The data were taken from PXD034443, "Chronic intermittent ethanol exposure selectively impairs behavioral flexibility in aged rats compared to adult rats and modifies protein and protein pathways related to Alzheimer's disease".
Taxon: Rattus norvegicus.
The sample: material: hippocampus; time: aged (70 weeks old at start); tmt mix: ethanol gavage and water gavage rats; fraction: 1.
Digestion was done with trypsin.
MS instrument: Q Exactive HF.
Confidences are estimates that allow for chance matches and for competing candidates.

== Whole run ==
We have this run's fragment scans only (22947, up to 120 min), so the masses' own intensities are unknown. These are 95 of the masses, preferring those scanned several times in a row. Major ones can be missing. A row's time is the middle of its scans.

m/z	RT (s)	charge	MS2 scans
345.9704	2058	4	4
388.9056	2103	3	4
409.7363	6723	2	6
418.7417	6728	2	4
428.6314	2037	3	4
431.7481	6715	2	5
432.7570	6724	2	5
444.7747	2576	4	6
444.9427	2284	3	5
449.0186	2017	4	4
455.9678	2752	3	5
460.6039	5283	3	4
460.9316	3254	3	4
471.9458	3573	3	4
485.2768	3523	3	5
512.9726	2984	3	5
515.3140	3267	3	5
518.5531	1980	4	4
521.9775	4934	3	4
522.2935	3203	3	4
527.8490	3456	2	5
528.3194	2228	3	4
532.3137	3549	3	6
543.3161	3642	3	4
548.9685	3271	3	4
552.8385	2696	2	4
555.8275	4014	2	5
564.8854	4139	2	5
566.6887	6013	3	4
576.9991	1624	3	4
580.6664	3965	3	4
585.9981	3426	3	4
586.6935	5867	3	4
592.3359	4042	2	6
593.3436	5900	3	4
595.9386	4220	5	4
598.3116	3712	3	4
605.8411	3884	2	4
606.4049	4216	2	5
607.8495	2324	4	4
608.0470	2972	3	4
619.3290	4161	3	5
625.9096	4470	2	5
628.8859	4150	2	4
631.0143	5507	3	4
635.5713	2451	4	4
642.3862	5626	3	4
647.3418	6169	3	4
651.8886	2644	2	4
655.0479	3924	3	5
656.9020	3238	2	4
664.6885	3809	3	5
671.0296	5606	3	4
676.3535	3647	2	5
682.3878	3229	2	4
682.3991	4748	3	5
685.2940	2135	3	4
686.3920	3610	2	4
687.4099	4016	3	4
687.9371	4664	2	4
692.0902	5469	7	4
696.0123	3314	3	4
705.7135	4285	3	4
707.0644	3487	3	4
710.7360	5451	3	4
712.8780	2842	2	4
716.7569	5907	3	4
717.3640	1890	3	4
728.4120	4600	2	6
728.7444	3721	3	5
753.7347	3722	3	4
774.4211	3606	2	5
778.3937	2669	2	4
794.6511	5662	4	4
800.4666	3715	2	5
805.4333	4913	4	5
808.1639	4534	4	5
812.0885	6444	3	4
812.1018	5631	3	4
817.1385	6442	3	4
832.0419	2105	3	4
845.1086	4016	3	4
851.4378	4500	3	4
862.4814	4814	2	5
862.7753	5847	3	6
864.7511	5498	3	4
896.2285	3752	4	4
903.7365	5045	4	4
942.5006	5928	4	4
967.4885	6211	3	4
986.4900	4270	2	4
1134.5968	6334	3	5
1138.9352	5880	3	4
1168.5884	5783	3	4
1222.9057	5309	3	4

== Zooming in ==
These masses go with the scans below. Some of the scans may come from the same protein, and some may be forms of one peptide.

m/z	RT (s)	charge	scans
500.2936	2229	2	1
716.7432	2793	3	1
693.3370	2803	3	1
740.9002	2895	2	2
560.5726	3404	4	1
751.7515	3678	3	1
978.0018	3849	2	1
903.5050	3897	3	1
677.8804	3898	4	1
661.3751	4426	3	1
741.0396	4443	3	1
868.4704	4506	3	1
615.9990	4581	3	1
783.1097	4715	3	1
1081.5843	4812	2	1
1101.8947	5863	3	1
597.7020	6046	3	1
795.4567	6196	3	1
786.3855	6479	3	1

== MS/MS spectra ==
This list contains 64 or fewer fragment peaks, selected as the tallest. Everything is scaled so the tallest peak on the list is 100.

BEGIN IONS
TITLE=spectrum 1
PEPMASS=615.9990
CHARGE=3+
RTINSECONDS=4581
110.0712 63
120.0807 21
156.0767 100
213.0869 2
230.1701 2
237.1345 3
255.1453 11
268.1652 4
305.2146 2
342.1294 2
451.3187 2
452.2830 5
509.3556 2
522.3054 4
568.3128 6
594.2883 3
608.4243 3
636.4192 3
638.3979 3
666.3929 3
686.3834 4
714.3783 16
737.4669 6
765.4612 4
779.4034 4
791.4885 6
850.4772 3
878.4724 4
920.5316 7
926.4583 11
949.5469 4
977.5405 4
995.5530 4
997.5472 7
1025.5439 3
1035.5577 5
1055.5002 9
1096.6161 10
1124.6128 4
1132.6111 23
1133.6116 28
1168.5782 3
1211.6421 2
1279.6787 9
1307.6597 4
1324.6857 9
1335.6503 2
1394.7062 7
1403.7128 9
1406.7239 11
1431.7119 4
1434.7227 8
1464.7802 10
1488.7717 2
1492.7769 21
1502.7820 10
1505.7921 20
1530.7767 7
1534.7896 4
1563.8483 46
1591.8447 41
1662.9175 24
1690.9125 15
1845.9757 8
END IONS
Top hit: (+304.21)-FDFPDELRPAVVH (99%)
Peak labels:
110.0712 H immonium
120.0807 F immonium
156.0767 y1
213.0869 internal PD
237.1345 y2-H2O
255.1453 y2
268.1652 internal PAV
305.2146 intact tag
342.1294 internal PDE
452.2830 b1
522.3054 y5
686.3834 a3
714.3783 b3
791.4885 y7
920.5316 y8
926.4583 b5
1035.5577 y9
1055.5002 b6
1132.6111 y10
1133.6116 y10 isotope
1168.5782 b7
1279.6787 y11
1307.6597 b8-NH3
1324.6857 b8
1394.7062 y12
1464.7802 a10
1492.7769 b10
1563.8483 a11
1591.8447 b11
1662.9175 a12
1690.9125 b12
1845.9757 p

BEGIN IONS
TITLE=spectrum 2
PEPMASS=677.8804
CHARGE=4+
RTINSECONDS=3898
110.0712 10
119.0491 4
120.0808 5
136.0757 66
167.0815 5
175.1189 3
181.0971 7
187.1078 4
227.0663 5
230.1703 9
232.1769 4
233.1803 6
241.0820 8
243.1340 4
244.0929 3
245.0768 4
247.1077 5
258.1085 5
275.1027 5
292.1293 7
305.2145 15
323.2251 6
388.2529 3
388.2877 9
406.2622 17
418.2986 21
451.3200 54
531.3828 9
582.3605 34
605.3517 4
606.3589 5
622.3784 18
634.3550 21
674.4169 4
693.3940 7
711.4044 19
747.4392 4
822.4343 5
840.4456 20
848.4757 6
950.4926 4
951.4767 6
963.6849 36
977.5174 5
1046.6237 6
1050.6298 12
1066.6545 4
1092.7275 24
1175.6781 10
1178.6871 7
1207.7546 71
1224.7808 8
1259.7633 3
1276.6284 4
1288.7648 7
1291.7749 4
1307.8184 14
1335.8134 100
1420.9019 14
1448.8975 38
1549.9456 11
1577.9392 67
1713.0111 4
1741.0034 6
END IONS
Top hit: (+304.21)-LIK(+304.21)EDQLEYQEEMK(+304.21) (99%)
Peak labels:
136.0757 Y immonium
227.0663 internal ED-H2O
243.1340 internal LE
244.0929 internal DQ
245.0768 internal ED
258.1085 internal QE
292.1293 internal YQ
305.2145 intact tag
418.2986 b1
451.3200 y1
531.3828 b2
582.3605 y2
693.3940 y3-H2O
711.4044 y3
822.4343 y4-H2O
840.4456 y4
950.4926 y5-H2O
951.4767 y5-NH3
963.6849 b3
1092.7275 b4
1207.7546 b5
1307.8184 a6
1335.8134 b6
1420.9019 a7
1448.8975 b7
1549.9456 a8
1577.9392 b8
1713.0111 a9
1741.0034 b9

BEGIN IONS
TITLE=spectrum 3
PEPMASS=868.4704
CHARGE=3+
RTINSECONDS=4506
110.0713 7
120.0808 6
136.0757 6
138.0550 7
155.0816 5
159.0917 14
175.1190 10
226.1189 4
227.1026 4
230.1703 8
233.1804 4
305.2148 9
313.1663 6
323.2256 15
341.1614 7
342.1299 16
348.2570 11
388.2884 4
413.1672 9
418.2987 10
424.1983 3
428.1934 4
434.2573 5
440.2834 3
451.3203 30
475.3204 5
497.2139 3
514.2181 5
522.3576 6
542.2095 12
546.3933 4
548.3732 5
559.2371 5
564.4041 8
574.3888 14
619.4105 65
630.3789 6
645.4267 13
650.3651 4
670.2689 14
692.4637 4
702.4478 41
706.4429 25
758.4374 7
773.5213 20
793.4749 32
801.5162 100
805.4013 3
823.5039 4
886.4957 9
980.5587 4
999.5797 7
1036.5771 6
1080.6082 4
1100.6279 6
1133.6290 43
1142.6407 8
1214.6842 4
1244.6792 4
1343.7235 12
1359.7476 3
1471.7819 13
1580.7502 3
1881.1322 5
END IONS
Top hit: (+304.21)-LGVAGVPEDAEQPGWSSPAK(+304.21) (99%)
Peak labels:
155.0816 internal PG
159.0917 W immonium
226.1189 internal QP
227.1026 internal PE
305.2148 intact tag
341.1614 internal PGW
342.1299 internal PED
413.1672 internal PEDA
418.2987 b1
428.1934 internal PGWS
451.3203 y1
475.3204 b2
522.3576 y2
542.2095 internal PEDAE
546.3933 a3
574.3888 b3
619.4105 y3
645.4267 b4
670.2689 internal PEDAEQ
702.4478 b5
706.4429 y4
773.5213 a6
793.4749 y5
801.5162 b6
1036.5771 y7
1133.6290 y8
1142.6407 b9

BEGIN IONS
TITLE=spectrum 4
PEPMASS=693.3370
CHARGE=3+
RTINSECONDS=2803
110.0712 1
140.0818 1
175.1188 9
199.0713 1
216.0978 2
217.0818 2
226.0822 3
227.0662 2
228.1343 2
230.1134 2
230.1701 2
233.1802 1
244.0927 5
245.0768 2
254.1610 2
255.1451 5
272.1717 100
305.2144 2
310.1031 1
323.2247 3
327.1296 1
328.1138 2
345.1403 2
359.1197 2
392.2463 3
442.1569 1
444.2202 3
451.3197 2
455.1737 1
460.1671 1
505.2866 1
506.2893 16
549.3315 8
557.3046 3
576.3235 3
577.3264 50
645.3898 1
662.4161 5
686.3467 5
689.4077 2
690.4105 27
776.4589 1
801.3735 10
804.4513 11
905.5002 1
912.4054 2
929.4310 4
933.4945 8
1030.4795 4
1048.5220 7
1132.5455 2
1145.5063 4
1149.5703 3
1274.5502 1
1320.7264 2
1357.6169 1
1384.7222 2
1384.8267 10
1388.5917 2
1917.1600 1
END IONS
Top hit: (+304.21)-SNALNEDTQDELGDPR (99%)
Peak labels:
175.1188 y1
199.0713 internal DT-H2O
216.0978 internal NE-CO
217.0818 internal DT
226.0822 internal NE-H2O
227.0662 internal ED-H2O
228.1343 internal LN
230.1134 internal TQ
244.0927 internal NE
245.0768 internal ED
254.1610 y2-H2O
255.1451 y2-NH3
272.1717 y2
305.2144 intact tag
327.1296 internal DTQ-H2O
345.1403 internal DTQ
359.1197 internal NED
392.2463 b1
444.2202 y4
460.1671 internal NEDT
506.2893 b2
549.3315 a3
557.3046 y5
577.3264 b3
662.4161 a4
686.3467 y6
690.4105 b4
776.4589 a5
801.3735 y7
804.4513 b5
905.5002 a6
912.4054 y8-NH3
929.4310 y8
933.4945 b6
1030.4795 y9
1048.5220 b7
1132.5455 b8-NH3
1145.5063 y10
1149.5703 b8
1274.5502 y11
1388.5917 y12

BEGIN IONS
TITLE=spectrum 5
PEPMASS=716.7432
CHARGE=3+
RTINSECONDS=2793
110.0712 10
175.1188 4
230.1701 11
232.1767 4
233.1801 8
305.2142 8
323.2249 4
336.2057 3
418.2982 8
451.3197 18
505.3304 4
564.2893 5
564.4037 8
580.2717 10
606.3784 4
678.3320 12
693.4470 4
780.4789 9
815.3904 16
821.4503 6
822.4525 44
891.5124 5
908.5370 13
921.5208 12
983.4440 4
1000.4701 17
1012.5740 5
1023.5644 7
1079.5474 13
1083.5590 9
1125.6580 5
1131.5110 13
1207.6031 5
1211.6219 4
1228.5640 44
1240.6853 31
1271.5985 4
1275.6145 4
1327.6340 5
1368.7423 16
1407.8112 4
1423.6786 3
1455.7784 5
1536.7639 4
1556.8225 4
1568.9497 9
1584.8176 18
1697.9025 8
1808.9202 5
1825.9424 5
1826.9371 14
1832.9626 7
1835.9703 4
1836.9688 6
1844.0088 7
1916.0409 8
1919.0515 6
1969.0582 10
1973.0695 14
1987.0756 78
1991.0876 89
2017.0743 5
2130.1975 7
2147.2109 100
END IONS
Top hit: (+304.21)-C(+57.02)DK(+304.21)LDQSEIK(+304.21) (99%)
Peak labels:
305.2142 intact tag
451.3197 y1
564.4037 y2
580.2717 b2
693.4470 y3
780.4789 y4
891.5124 y5-NH3
908.5370 y5
1012.5740 b3
1023.5644 y6
1125.6580 b4
1240.6853 b5
1368.7423 b6
1455.7784 b7
1556.8225 a8
1568.9497 y8
1584.8176 b8
1697.9025 b9

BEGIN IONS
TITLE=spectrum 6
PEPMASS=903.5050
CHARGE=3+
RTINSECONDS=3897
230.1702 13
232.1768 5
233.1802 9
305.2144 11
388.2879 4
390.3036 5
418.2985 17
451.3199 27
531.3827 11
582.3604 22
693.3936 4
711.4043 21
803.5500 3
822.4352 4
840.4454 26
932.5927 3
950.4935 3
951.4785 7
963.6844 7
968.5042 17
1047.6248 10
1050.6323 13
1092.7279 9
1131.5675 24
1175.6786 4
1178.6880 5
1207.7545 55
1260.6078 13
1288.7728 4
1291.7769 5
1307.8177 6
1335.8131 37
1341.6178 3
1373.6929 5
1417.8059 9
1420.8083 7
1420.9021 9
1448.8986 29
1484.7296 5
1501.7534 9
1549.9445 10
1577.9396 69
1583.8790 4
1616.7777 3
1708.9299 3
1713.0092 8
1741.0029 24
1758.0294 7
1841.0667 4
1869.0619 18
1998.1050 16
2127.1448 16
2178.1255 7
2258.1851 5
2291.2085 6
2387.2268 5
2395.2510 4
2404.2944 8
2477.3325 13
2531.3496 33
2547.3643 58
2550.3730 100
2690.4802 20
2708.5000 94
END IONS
The same neutral mass as scan 2, in a different charge state and at about the same time. Recurring here: scan 2's b6, b7, b8, b9, y1, y2, y3 and y4.
Top hit: (+304.21)-LIK(+304.21)EDQLEYQEEMK(+304.21) (99%)
Peak labels:
305.2144 intact tag
390.3036 a1
418.2985 b1
451.3199 y1
531.3827 b2
582.3604 y2
693.3936 y3-H2O
711.4043 y3
822.4352 y4-H2O
840.4454 y4
950.4935 y5-H2O
951.4785 y5-NH3
963.6844 b3
968.5042 y5
1092.7279 b4
1131.5675 y6
1207.7545 b5
1260.6078 y7
1307.8177 a6
1335.8131 b6
1373.6929 y8
1420.9021 a7
1448.8986 b7
1484.7296 y9-NH3
1501.7534 y9
1549.9445 a8
1577.9396 b8
1616.7777 y10
1713.0092 a9
1741.0029 b9
1841.0667 a10
1869.0619 b10
1998.1050 b11
2127.1448 b12
2178.1255 y12
2258.1851 b13
2291.2085 y13
2708.5000 p

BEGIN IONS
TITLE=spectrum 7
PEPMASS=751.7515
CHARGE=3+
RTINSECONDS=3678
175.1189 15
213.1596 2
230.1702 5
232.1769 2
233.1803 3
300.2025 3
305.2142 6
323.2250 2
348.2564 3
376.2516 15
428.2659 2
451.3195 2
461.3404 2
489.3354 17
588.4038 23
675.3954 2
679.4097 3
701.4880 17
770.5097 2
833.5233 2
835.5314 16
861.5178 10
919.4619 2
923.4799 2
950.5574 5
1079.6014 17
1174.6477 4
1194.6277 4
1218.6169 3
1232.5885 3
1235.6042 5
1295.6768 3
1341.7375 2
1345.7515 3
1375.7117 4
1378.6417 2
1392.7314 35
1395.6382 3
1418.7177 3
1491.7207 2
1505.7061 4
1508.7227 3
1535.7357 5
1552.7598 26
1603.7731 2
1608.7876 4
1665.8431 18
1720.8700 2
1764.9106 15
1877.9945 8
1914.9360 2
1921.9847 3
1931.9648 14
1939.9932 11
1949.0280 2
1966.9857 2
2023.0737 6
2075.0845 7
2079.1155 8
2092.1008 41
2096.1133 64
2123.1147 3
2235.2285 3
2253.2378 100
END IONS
Top hit: (+304.21)-AIVIC(+57.02)PTDEDLK(+304.21)DR (99%)
Peak labels:
175.1189 y1
213.1596 internal IV
305.2142 intact tag
348.2564 a1
376.2516 b1
461.3404 a2
489.3354 b2
588.4038 b3
701.4880 b4
833.5233 a5
835.5314 y4
861.5178 b5
950.5574 y5
1079.6014 y6
1174.6477 b8
1194.6277 y7
1295.6768 y8
1375.7117 y9-NH3
1392.7314 y9
1418.7177 b10
1535.7357 y10-NH3
1552.7598 y10
1665.8431 y11
1764.9106 y12
1877.9945 y13
2079.1155 b13
2253.2378 p

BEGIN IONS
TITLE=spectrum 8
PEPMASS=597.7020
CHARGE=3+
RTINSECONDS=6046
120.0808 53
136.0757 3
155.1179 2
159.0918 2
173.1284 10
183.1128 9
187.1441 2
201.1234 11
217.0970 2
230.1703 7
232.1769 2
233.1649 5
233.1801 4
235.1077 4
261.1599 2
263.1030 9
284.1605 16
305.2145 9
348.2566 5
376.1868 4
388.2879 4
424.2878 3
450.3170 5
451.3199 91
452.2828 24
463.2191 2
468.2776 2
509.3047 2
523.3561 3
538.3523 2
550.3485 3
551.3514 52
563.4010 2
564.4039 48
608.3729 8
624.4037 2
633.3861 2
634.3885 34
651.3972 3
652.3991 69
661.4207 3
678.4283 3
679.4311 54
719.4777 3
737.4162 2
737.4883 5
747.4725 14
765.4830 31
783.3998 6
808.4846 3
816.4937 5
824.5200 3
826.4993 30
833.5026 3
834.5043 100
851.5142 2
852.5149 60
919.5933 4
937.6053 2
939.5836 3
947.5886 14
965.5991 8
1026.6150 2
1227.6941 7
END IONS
Top hit: (+304.21)-FVTLSLFDIK(+304.21) (99%)
Peak labels:
120.0808 F immonium
173.1284 internal VT-CO
183.1128 internal VT-H2O
201.1234 internal VT
233.1649 internal LF-CO
235.1077 internal FD-CO
261.1599 internal LF
263.1030 internal FD
305.2145 intact tag
376.1868 internal LFD
424.2878 a1
451.3199 y1
452.2828 b1
463.2191 internal SLFD
523.3561 a2
551.3514 b2
564.4039 y2
624.4037 a3
634.3885 b3-H2O
652.3991 b3
661.4207 y3-H2O
679.4311 y3
737.4883 a4
747.4725 b4-H2O
765.4830 b4
808.4846 y4-H2O
824.5200 a5
826.4993 y4
834.5043 b5-H2O
852.5149 b5
937.6053 a6
939.5836 y5
947.5886 b6-H2O
965.5991 b6
1026.6150 y6
1227.6941 b8

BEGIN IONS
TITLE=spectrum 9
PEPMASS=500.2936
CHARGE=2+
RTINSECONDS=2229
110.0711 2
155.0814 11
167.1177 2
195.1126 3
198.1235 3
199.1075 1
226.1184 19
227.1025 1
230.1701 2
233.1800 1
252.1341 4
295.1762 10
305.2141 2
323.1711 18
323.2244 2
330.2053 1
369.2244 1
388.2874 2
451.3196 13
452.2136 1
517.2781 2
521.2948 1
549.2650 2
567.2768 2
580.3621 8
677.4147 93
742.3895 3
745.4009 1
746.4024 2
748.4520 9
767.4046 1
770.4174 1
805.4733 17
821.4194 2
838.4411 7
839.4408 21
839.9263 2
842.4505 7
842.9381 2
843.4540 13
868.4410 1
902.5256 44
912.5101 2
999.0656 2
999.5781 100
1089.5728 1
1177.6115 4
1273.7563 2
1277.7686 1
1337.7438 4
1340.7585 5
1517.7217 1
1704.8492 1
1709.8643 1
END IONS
Top hit: AGPPPEK(+304.21) (80%) / something unlisted (20%)
Peak labels:
198.1235 a3
226.1184 b3
252.1341 internal GPP
295.1762 a4
305.2141 intact tag
323.1711 b4
451.3196 y1
549.2650 b6
580.3621 y2
677.4147 y3
999.5781 p

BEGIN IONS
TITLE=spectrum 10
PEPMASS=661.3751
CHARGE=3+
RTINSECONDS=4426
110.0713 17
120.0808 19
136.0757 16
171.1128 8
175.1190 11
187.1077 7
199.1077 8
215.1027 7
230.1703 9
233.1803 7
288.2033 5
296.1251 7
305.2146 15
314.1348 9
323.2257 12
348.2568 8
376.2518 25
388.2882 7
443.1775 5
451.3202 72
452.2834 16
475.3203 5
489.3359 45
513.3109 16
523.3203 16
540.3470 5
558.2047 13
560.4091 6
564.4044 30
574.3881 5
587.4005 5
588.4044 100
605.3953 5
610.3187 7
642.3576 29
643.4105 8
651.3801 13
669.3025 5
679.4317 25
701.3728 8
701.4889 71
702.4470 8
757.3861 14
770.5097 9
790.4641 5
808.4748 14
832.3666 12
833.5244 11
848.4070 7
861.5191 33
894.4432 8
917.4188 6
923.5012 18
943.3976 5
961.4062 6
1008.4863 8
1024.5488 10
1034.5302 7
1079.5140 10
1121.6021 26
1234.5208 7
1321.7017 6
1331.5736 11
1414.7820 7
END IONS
Compared with scan 7, this peptide measures about 271.13 Da lighter. Shared peaks include that scan's b1, b2, b3, b4 and b5. Moved by the same mass: that scan's y4 to 564.4044 (y2 here), y5 to 679.4317 (y3 here), y6 to 808.4748 (y4 here), y7 to 923.5012 (y5 here), y8 to 1024.5488 (y6 here).
Top hit: (+304.21)-AIVIC(+57.02)PTDEDLK(+304.21) (99%)
Peak labels:
171.1128 internal PT-CO
199.1077 internal PT
296.1251 internal PTD-H2O
305.2146 intact tag
314.1348 internal PTD
348.2568 a1
376.2518 b1
443.1775 internal PTDE
451.3202 y1
489.3359 b2
558.2047 internal PTDED
560.4091 a3
564.4044 y2
588.4044 b3
679.4317 y3
701.4889 b4
790.4641 y4-H2O
808.4748 y4
833.5244 a5
861.5191 b5
923.5012 y5
1024.5488 y6
1121.6021 y7

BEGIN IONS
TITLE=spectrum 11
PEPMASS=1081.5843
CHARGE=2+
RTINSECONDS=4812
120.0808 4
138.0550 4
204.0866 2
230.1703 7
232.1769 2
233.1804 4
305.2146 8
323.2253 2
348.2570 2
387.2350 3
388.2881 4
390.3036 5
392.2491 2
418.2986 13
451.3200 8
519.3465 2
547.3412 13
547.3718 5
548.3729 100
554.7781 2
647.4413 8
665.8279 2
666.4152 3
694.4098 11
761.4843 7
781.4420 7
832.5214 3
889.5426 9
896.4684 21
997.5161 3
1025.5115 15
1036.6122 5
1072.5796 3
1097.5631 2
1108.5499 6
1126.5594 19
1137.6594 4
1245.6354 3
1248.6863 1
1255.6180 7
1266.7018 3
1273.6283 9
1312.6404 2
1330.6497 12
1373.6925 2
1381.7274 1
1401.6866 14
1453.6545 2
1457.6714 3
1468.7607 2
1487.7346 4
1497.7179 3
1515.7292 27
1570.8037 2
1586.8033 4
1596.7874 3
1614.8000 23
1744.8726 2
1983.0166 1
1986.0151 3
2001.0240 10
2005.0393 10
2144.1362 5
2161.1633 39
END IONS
Top hit: (+304.21)-LEFSDETFGANVPK(+304.21) (99%)
Peak labels:
120.0808 F immonium
305.2146 intact tag
390.3036 a1
418.2986 b1
451.3200 y1
519.3465 a2
547.3412 b2
548.3729 y2
647.4413 y3
666.4152 a3
694.4098 b3
761.4843 y4
781.4420 b4
832.5214 y5
889.5426 y6
896.4684 b5
997.5161 a6
1025.5115 b6
1036.6122 y7
1072.5796 p-H2O²⁺
1108.5499 b7-H2O
1126.5594 b7
1137.6594 y8
1245.6354 a8
1248.6863 y9-H2O
1255.6180 b8-H2O
1266.7018 y9
1273.6283 b8
1312.6404 b9-H2O
1330.6497 b9
1373.6925 a10
1381.7274 y10
1401.6866 b10
1468.7607 y11
1487.7346 a11
1497.7179 b11-H2O
1515.7292 b11
1586.8033 a12
1596.7874 b12-H2O
1614.8000 b12
1744.8726 y13

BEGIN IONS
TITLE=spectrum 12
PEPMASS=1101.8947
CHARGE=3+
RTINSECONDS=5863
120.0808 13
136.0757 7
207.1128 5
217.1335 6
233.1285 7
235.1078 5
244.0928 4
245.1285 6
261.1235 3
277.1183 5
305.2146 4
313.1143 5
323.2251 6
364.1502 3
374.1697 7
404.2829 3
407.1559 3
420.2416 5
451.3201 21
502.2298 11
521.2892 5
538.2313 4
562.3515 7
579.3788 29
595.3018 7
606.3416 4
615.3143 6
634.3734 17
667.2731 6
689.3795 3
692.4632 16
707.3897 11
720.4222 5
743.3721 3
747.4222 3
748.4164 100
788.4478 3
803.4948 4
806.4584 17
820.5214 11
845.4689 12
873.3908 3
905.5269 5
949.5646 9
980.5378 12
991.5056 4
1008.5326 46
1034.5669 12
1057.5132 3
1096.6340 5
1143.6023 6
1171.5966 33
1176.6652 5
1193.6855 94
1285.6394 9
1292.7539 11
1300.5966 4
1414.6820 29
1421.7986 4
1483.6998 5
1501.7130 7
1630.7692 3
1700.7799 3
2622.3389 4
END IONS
Top hit: (+304.21)-N(+0.98)TLNPYYNESFSFEVPFEQIQK(+304.21) (99%)
Peak labels:
120.0808 F immonium
136.0757 Y immonium
207.1128 internal SF-CO
217.1335 internal PF-CO
233.1285 internal PY-CO
235.1078 internal SF
244.0928 internal NE
245.1285 internal PF
261.1235 internal PY
277.1183 internal FE
305.2146 intact tag
364.1502 internal ESF
374.1697 internal PFE
407.1559 internal YNE
420.2416 b1
451.3201 y1
502.2298 internal PFEQ
521.2892 b2
538.2313 internal NPYY
562.3515 y2-NH3
579.3788 y2
615.3143 internal PFEQI
634.3734 b3
667.2731 internal PYYNE
692.4632 y3
720.4222 a4
743.3721 internal PFEQIQ
748.4164 b4
803.4948 y4-NH3
820.5214 y4
845.4689 b5
949.5646 y5
980.5378 a6
991.5056 b6-NH3
1008.5326 b6
1096.6340 y6
1143.6023 a7
1171.5966 b7
1176.6652 y7-NH3
1193.6855 y7
1285.6394 b8
1292.7539 y8
1414.6820 b9
1421.7986 y9
1483.6998 b10-H2O
1501.7130 b10
1630.7692 b11-H2O

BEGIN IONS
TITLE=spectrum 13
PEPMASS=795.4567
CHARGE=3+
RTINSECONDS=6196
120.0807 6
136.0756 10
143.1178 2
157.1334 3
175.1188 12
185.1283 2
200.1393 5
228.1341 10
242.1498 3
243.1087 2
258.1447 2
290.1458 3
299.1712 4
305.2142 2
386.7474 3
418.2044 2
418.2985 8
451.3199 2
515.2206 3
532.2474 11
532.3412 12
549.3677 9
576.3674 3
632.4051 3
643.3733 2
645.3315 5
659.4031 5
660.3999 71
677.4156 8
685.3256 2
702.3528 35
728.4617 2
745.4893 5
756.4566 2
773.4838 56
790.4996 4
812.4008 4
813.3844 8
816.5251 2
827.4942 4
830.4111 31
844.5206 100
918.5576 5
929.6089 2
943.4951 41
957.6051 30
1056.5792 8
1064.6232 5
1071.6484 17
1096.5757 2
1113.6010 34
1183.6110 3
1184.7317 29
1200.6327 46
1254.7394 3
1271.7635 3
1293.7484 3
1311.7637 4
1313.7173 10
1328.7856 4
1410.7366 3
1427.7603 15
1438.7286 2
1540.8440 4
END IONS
Top hit: (+304.21)-LNQLAINLSGIIQGINQDR (99%)
Peak labels:
157.1334 internal LA-CO
175.1188 y1
185.1283 internal LA
200.1393 internal IN-CO
228.1341 internal IN
242.1498 internal QL
243.1087 internal NQ
258.1447 internal LSG
290.1458 y2
299.1712 internal AIN
305.2142 intact tag
418.2044 y3
418.2985 b1
515.2206 y4-NH3
532.2474 y4
532.3412 b2
632.4051 a3
643.3733 b3-NH3
645.3315 y5
660.3999 b3
685.3256 y6-NH3
702.3528 y6
745.4893 a4
756.4566 b4-NH3
773.4838 b4
812.4008 y7-H2O
813.3844 y7-NH3
816.5251 a5
827.4942 b5-NH3
830.4111 y7
844.5206 b5
929.6089 a6
943.4951 y8
957.6051 b6
1056.5792 y9
1071.6484 b7
1096.5757 y10-NH3
1113.6010 y10
1183.6110 y11-NH3
1184.7317 b8
1200.6327 y11
1254.7394 b9-NH3
1271.7635 b9
1311.7637 b10-NH3
1313.7173 y12
1328.7856 b10
1410.7366 y13-NH3
1427.7603 y13
1540.8440 y14

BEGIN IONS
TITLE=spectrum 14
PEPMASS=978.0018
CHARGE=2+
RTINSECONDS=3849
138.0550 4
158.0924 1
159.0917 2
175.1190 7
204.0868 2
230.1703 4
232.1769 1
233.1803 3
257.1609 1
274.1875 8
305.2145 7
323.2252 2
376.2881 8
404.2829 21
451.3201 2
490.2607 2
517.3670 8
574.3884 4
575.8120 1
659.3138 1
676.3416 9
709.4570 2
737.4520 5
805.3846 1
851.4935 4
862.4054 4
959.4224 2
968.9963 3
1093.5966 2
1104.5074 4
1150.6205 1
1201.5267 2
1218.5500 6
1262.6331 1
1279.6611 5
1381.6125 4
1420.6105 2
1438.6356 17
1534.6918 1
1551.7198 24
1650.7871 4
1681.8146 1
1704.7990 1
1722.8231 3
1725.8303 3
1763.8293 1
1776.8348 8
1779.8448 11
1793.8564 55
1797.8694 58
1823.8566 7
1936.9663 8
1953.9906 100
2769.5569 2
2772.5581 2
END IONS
Top hit: (+304.21)-VLGYNQNGEWSEVR (99%)
Peak labels:
158.0924 y1-NH3
159.0917 W immonium
175.1190 y1
257.1609 y2-NH3
274.1875 y2
305.2145 intact tag
376.2881 a1
404.2829 b1
490.2607 y4
517.3670 b2
574.3884 b3
659.3138 y5-NH3
676.3416 y5
709.4570 a4
737.4520 b4
805.3846 y6
851.4935 b5
862.4054 y7
959.4224 y8-NH3
968.9963 p-H2O²⁺
1093.5966 b7
1104.5074 y9
1150.6205 b8
1201.5267 y10-NH3
1218.5500 y10
1262.6331 b9-NH3
1279.6611 b9
1381.6125 y11
1438.6356 y12
1534.6918 y13-NH3
1551.7198 y13
1681.8146 b12

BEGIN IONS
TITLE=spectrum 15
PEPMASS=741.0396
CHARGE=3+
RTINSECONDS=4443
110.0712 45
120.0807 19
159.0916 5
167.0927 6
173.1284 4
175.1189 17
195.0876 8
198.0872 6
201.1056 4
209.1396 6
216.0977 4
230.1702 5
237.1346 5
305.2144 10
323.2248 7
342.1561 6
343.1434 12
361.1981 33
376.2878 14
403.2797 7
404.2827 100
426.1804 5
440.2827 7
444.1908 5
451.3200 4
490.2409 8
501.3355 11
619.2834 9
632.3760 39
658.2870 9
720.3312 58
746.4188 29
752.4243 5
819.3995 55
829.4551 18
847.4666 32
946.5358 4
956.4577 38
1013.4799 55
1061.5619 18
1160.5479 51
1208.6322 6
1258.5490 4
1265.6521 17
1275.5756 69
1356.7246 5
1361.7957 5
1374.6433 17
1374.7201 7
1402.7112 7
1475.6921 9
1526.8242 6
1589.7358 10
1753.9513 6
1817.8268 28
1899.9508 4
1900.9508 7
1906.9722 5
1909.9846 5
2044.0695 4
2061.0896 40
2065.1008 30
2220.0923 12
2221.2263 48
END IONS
Top hit: (+304.21)-VPMNTVDFGHVTEEWR (99%)
Peak labels:
110.0712 H immonium
120.0807 F immonium
159.0916 W immonium
167.0927 internal GH-CO
175.1189 y1
195.0876 internal GH
198.0872 internal NT-H2O
209.1396 internal HV-CO
216.0977 internal NT
237.1346 internal HV
305.2144 intact tag
342.1561 internal FGH
343.1434 internal PMN
361.1981 y2
376.2878 a1
404.2827 b1
444.1908 internal PMNT
490.2409 y3
501.3355 b2
619.2834 y4
632.3760 b3
658.2870 internal PMNTVD
720.3312 y5
746.4188 b4
819.3995 y6
829.4551 b5-H2O
847.4666 b5
946.5358 b6
956.4577 y7
1013.4799 y8
1061.5619 b7
1160.5479 y9
1208.6322 b8
1258.5490 y10-NH3
1265.6521 b9
1275.5756 y10
1374.6433 y11
1374.7201 a10
1402.7112 b10
1475.6921 y12
1589.7358 y13
1817.8268 y15

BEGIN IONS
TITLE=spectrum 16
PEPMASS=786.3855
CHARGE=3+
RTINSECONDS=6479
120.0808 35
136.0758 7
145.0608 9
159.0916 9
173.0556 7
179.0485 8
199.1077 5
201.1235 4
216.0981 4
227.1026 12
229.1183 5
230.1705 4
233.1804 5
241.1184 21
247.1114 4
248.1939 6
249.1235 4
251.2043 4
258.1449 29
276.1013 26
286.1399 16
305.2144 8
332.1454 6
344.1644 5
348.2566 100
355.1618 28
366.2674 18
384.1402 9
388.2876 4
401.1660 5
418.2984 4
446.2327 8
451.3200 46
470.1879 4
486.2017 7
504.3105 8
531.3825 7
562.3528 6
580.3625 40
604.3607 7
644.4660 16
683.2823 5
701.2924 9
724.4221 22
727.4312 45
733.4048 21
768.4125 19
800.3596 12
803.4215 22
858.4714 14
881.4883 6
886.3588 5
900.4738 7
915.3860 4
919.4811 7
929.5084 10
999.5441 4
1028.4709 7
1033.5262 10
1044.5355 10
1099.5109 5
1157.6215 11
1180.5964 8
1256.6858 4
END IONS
Top hit: no reliable match

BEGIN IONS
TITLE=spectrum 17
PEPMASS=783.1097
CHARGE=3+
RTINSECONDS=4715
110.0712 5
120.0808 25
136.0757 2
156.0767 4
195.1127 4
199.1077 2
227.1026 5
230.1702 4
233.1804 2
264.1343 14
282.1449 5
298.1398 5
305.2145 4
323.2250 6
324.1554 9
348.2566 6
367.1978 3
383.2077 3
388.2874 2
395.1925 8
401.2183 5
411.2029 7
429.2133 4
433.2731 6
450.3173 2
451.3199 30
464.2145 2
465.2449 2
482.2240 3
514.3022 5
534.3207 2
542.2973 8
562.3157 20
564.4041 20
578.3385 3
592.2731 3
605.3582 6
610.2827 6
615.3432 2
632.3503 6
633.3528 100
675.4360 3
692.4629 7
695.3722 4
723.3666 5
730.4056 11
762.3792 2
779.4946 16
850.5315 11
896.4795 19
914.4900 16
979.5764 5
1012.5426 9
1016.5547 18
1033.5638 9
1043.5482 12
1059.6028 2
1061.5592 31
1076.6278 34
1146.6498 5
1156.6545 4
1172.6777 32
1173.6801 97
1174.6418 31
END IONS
Top hit: (+304.21)-QEAPPSFLPPEASQLK(+304.21) (99%)
Peak labels:
120.0808 F immonium
195.1127 internal PP
199.1077 internal PE-CO
227.1026 internal PE
264.1343 internal PPS-H2O
282.1449 internal PPS
298.1398 internal EAP
305.2145 intact tag
324.1554 internal PPE
395.1925 internal EAPP
429.2133 internal PPSF
433.2731 b1
451.3199 y1
482.2240 internal PPEAS
534.3207 a2
542.2973 internal PPSFL
562.3157 b2
564.4041 y2
578.3385 y8-H2O²⁺
605.3582 a3
610.2827 internal PPEASQ
615.3432 b3-H2O
633.3528 b3
675.4360 y3-NH3
692.4629 y3
730.4056 b4
779.4946 y4
850.5315 y5
896.4795 b6-H2O
914.4900 b6
979.5764 y6
1033.5638 a7
1043.5482 b7-H2O
1059.6028 y7-NH3
1061.5592 b7
1076.6278 y7
1146.6498 a8
1173.6801 y8
1174.6418 b8

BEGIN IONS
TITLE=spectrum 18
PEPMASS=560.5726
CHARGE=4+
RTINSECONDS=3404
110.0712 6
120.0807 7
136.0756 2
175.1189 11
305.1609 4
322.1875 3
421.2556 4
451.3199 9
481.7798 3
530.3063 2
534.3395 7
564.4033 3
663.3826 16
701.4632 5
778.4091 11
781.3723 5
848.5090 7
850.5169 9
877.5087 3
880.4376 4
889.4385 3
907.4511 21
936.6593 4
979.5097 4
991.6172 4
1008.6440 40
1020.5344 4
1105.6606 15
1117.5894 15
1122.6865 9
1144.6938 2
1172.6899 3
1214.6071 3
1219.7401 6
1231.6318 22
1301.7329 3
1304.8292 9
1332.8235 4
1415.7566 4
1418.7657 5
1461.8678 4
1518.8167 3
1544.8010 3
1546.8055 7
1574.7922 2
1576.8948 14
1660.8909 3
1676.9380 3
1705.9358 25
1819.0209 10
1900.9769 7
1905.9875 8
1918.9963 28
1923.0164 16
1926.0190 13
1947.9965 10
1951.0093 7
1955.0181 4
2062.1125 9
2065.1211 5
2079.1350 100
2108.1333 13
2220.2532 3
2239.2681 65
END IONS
Top hit: (+304.21)-RK(+304.21)DNPIEDELVFR (99%)
Peak labels:
120.0807 F immonium
175.1189 y1
305.1609 y2-NH3
322.1875 y2
421.2556 y3
534.3395 y4
663.3826 y5
778.4091 y6
889.4385 y7-H2O
907.4511 y7
991.6172 b3-NH3
1008.6440 b3
1020.5344 y8
1105.6606 b4-NH3
1117.5894 y9
1122.6865 b4
1214.6071 y10-NH3
1219.7401 b5
1231.6318 y10
1304.8292 a6
1332.8235 b6
1461.8678 b7
1576.8948 b8
1705.9358 b9
1819.0209 b10
2239.2681 p

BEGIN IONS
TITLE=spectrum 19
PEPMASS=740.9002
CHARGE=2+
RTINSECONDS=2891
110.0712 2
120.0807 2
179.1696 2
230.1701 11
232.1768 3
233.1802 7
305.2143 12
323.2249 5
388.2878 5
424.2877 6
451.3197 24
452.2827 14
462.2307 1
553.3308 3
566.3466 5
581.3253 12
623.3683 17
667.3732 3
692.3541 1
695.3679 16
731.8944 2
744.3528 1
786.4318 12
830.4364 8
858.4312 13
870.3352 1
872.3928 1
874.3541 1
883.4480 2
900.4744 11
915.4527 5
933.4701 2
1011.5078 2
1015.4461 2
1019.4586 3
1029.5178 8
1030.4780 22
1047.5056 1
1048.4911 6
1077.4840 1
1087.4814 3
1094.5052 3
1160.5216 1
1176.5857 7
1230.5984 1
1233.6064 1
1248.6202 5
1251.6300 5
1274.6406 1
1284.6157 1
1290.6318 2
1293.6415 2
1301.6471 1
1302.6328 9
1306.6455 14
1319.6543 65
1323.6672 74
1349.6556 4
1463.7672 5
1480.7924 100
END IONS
Top hit: (+304.21)-FENYGDK(+304.21) (99%)
Peak labels:
120.0807 F immonium
305.2143 intact tag
424.2877 a1
451.3197 y1
452.2827 b1
553.3308 a2
566.3466 y2
581.3253 b2
623.3683 y3
667.3732 a3
695.3679 b3
731.8944 p-H2O²⁺
786.4318 y4
830.4364 a4
858.4312 b4
883.4480 y5-NH3
900.4744 y5
915.4527 b5
1011.5078 y6-H2O
1029.5178 y6
1030.4780 b6
1480.7924 p

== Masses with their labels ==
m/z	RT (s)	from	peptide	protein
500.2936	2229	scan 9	AGPPPEK(+304.21) (uncertain)	Hnrnpul1, if the peptide is right
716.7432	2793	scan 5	(+304.21)-C(+57.02)DK(+304.21)LDQSEIK(+304.21)	Dock9
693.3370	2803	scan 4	(+304.21)-SNALNEDTQDELGDPR	Lrpap1
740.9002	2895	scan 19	(+304.21)-FENYGDK(+304.21)	Hnrnpul1
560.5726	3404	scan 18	(+304.21)-RK(+304.21)DNPIEDELVFR	Trim3
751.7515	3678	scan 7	(+304.21)-AIVIC(+57.02)PTDEDLK(+304.21)DR	Hnrnpul1
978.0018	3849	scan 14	(+304.21)-VLGYNQNGEWSEVR	Abl2
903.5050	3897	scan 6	(+304.21)-LIK(+304.21)EDQLEYQEEMK(+304.21)	Dock9
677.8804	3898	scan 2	(+304.21)-LIK(+304.21)EDQLEYQEEMK(+304.21)	Dock9
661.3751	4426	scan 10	(+304.21)-AIVIC(+57.02)PTDEDLK(+304.21)	Hnrnpul1
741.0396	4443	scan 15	(+304.21)-VPMNTVDFGHVTEEWR	Syt1
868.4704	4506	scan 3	(+304.21)-LGVAGVPEDAEQPGWSSPAK(+304.21)	Abl2
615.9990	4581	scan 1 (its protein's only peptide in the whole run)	(+304.21)-FDFPDELRPAVVH	Mag (rests on one peptide)
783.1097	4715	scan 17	(+304.21)-QEAPPSFLPPEASQLK(+304.21)	Hnrnpul1
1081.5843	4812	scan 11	(+304.21)-LEFSDETFGANVPK(+304.21)	Gfm1
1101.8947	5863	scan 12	(+304.21)-N(+0.98)TLNPYYNESFSFEVPFEQIQK(+304.21)	Syt1
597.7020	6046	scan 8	(+304.21)-FVTLSLFDIK(+304.21)	Dock9
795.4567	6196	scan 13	(+304.21)-LNQLAINLSGIIQGINQDR	Lama5
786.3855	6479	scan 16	unknown	-

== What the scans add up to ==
- Scans 2, 5, 6 and 8: 3 peptides of Dedicator of cytokinesis 9 (Dock9, F1LSM8). These scans cover residues 397-406, 1289-1298 and 2046-2059 of its 2116 residues.
- Scans 3 and 14: 2 peptides of Tyrosine-protein kinase (Abl2, F1M0N1). These scans cover residues 134-147 and 879-898 of its 1208 residues.
- Scans 7, 10, 17 and 19: 4 peptides of Heterogeneous nuclear ribonucleoprotein U-like 1 (Hnrnpul1, D4A962). These scans cover residues 149-164, 318-324 and 530-543 of its 860 residues. Scan 9 may belong here too.
- Scans 12 and 15: 2 peptides of Synaptotagmin-1 (Syt1, P21707). These scans cover residues 245-260 and 333-354 of its 421 residues.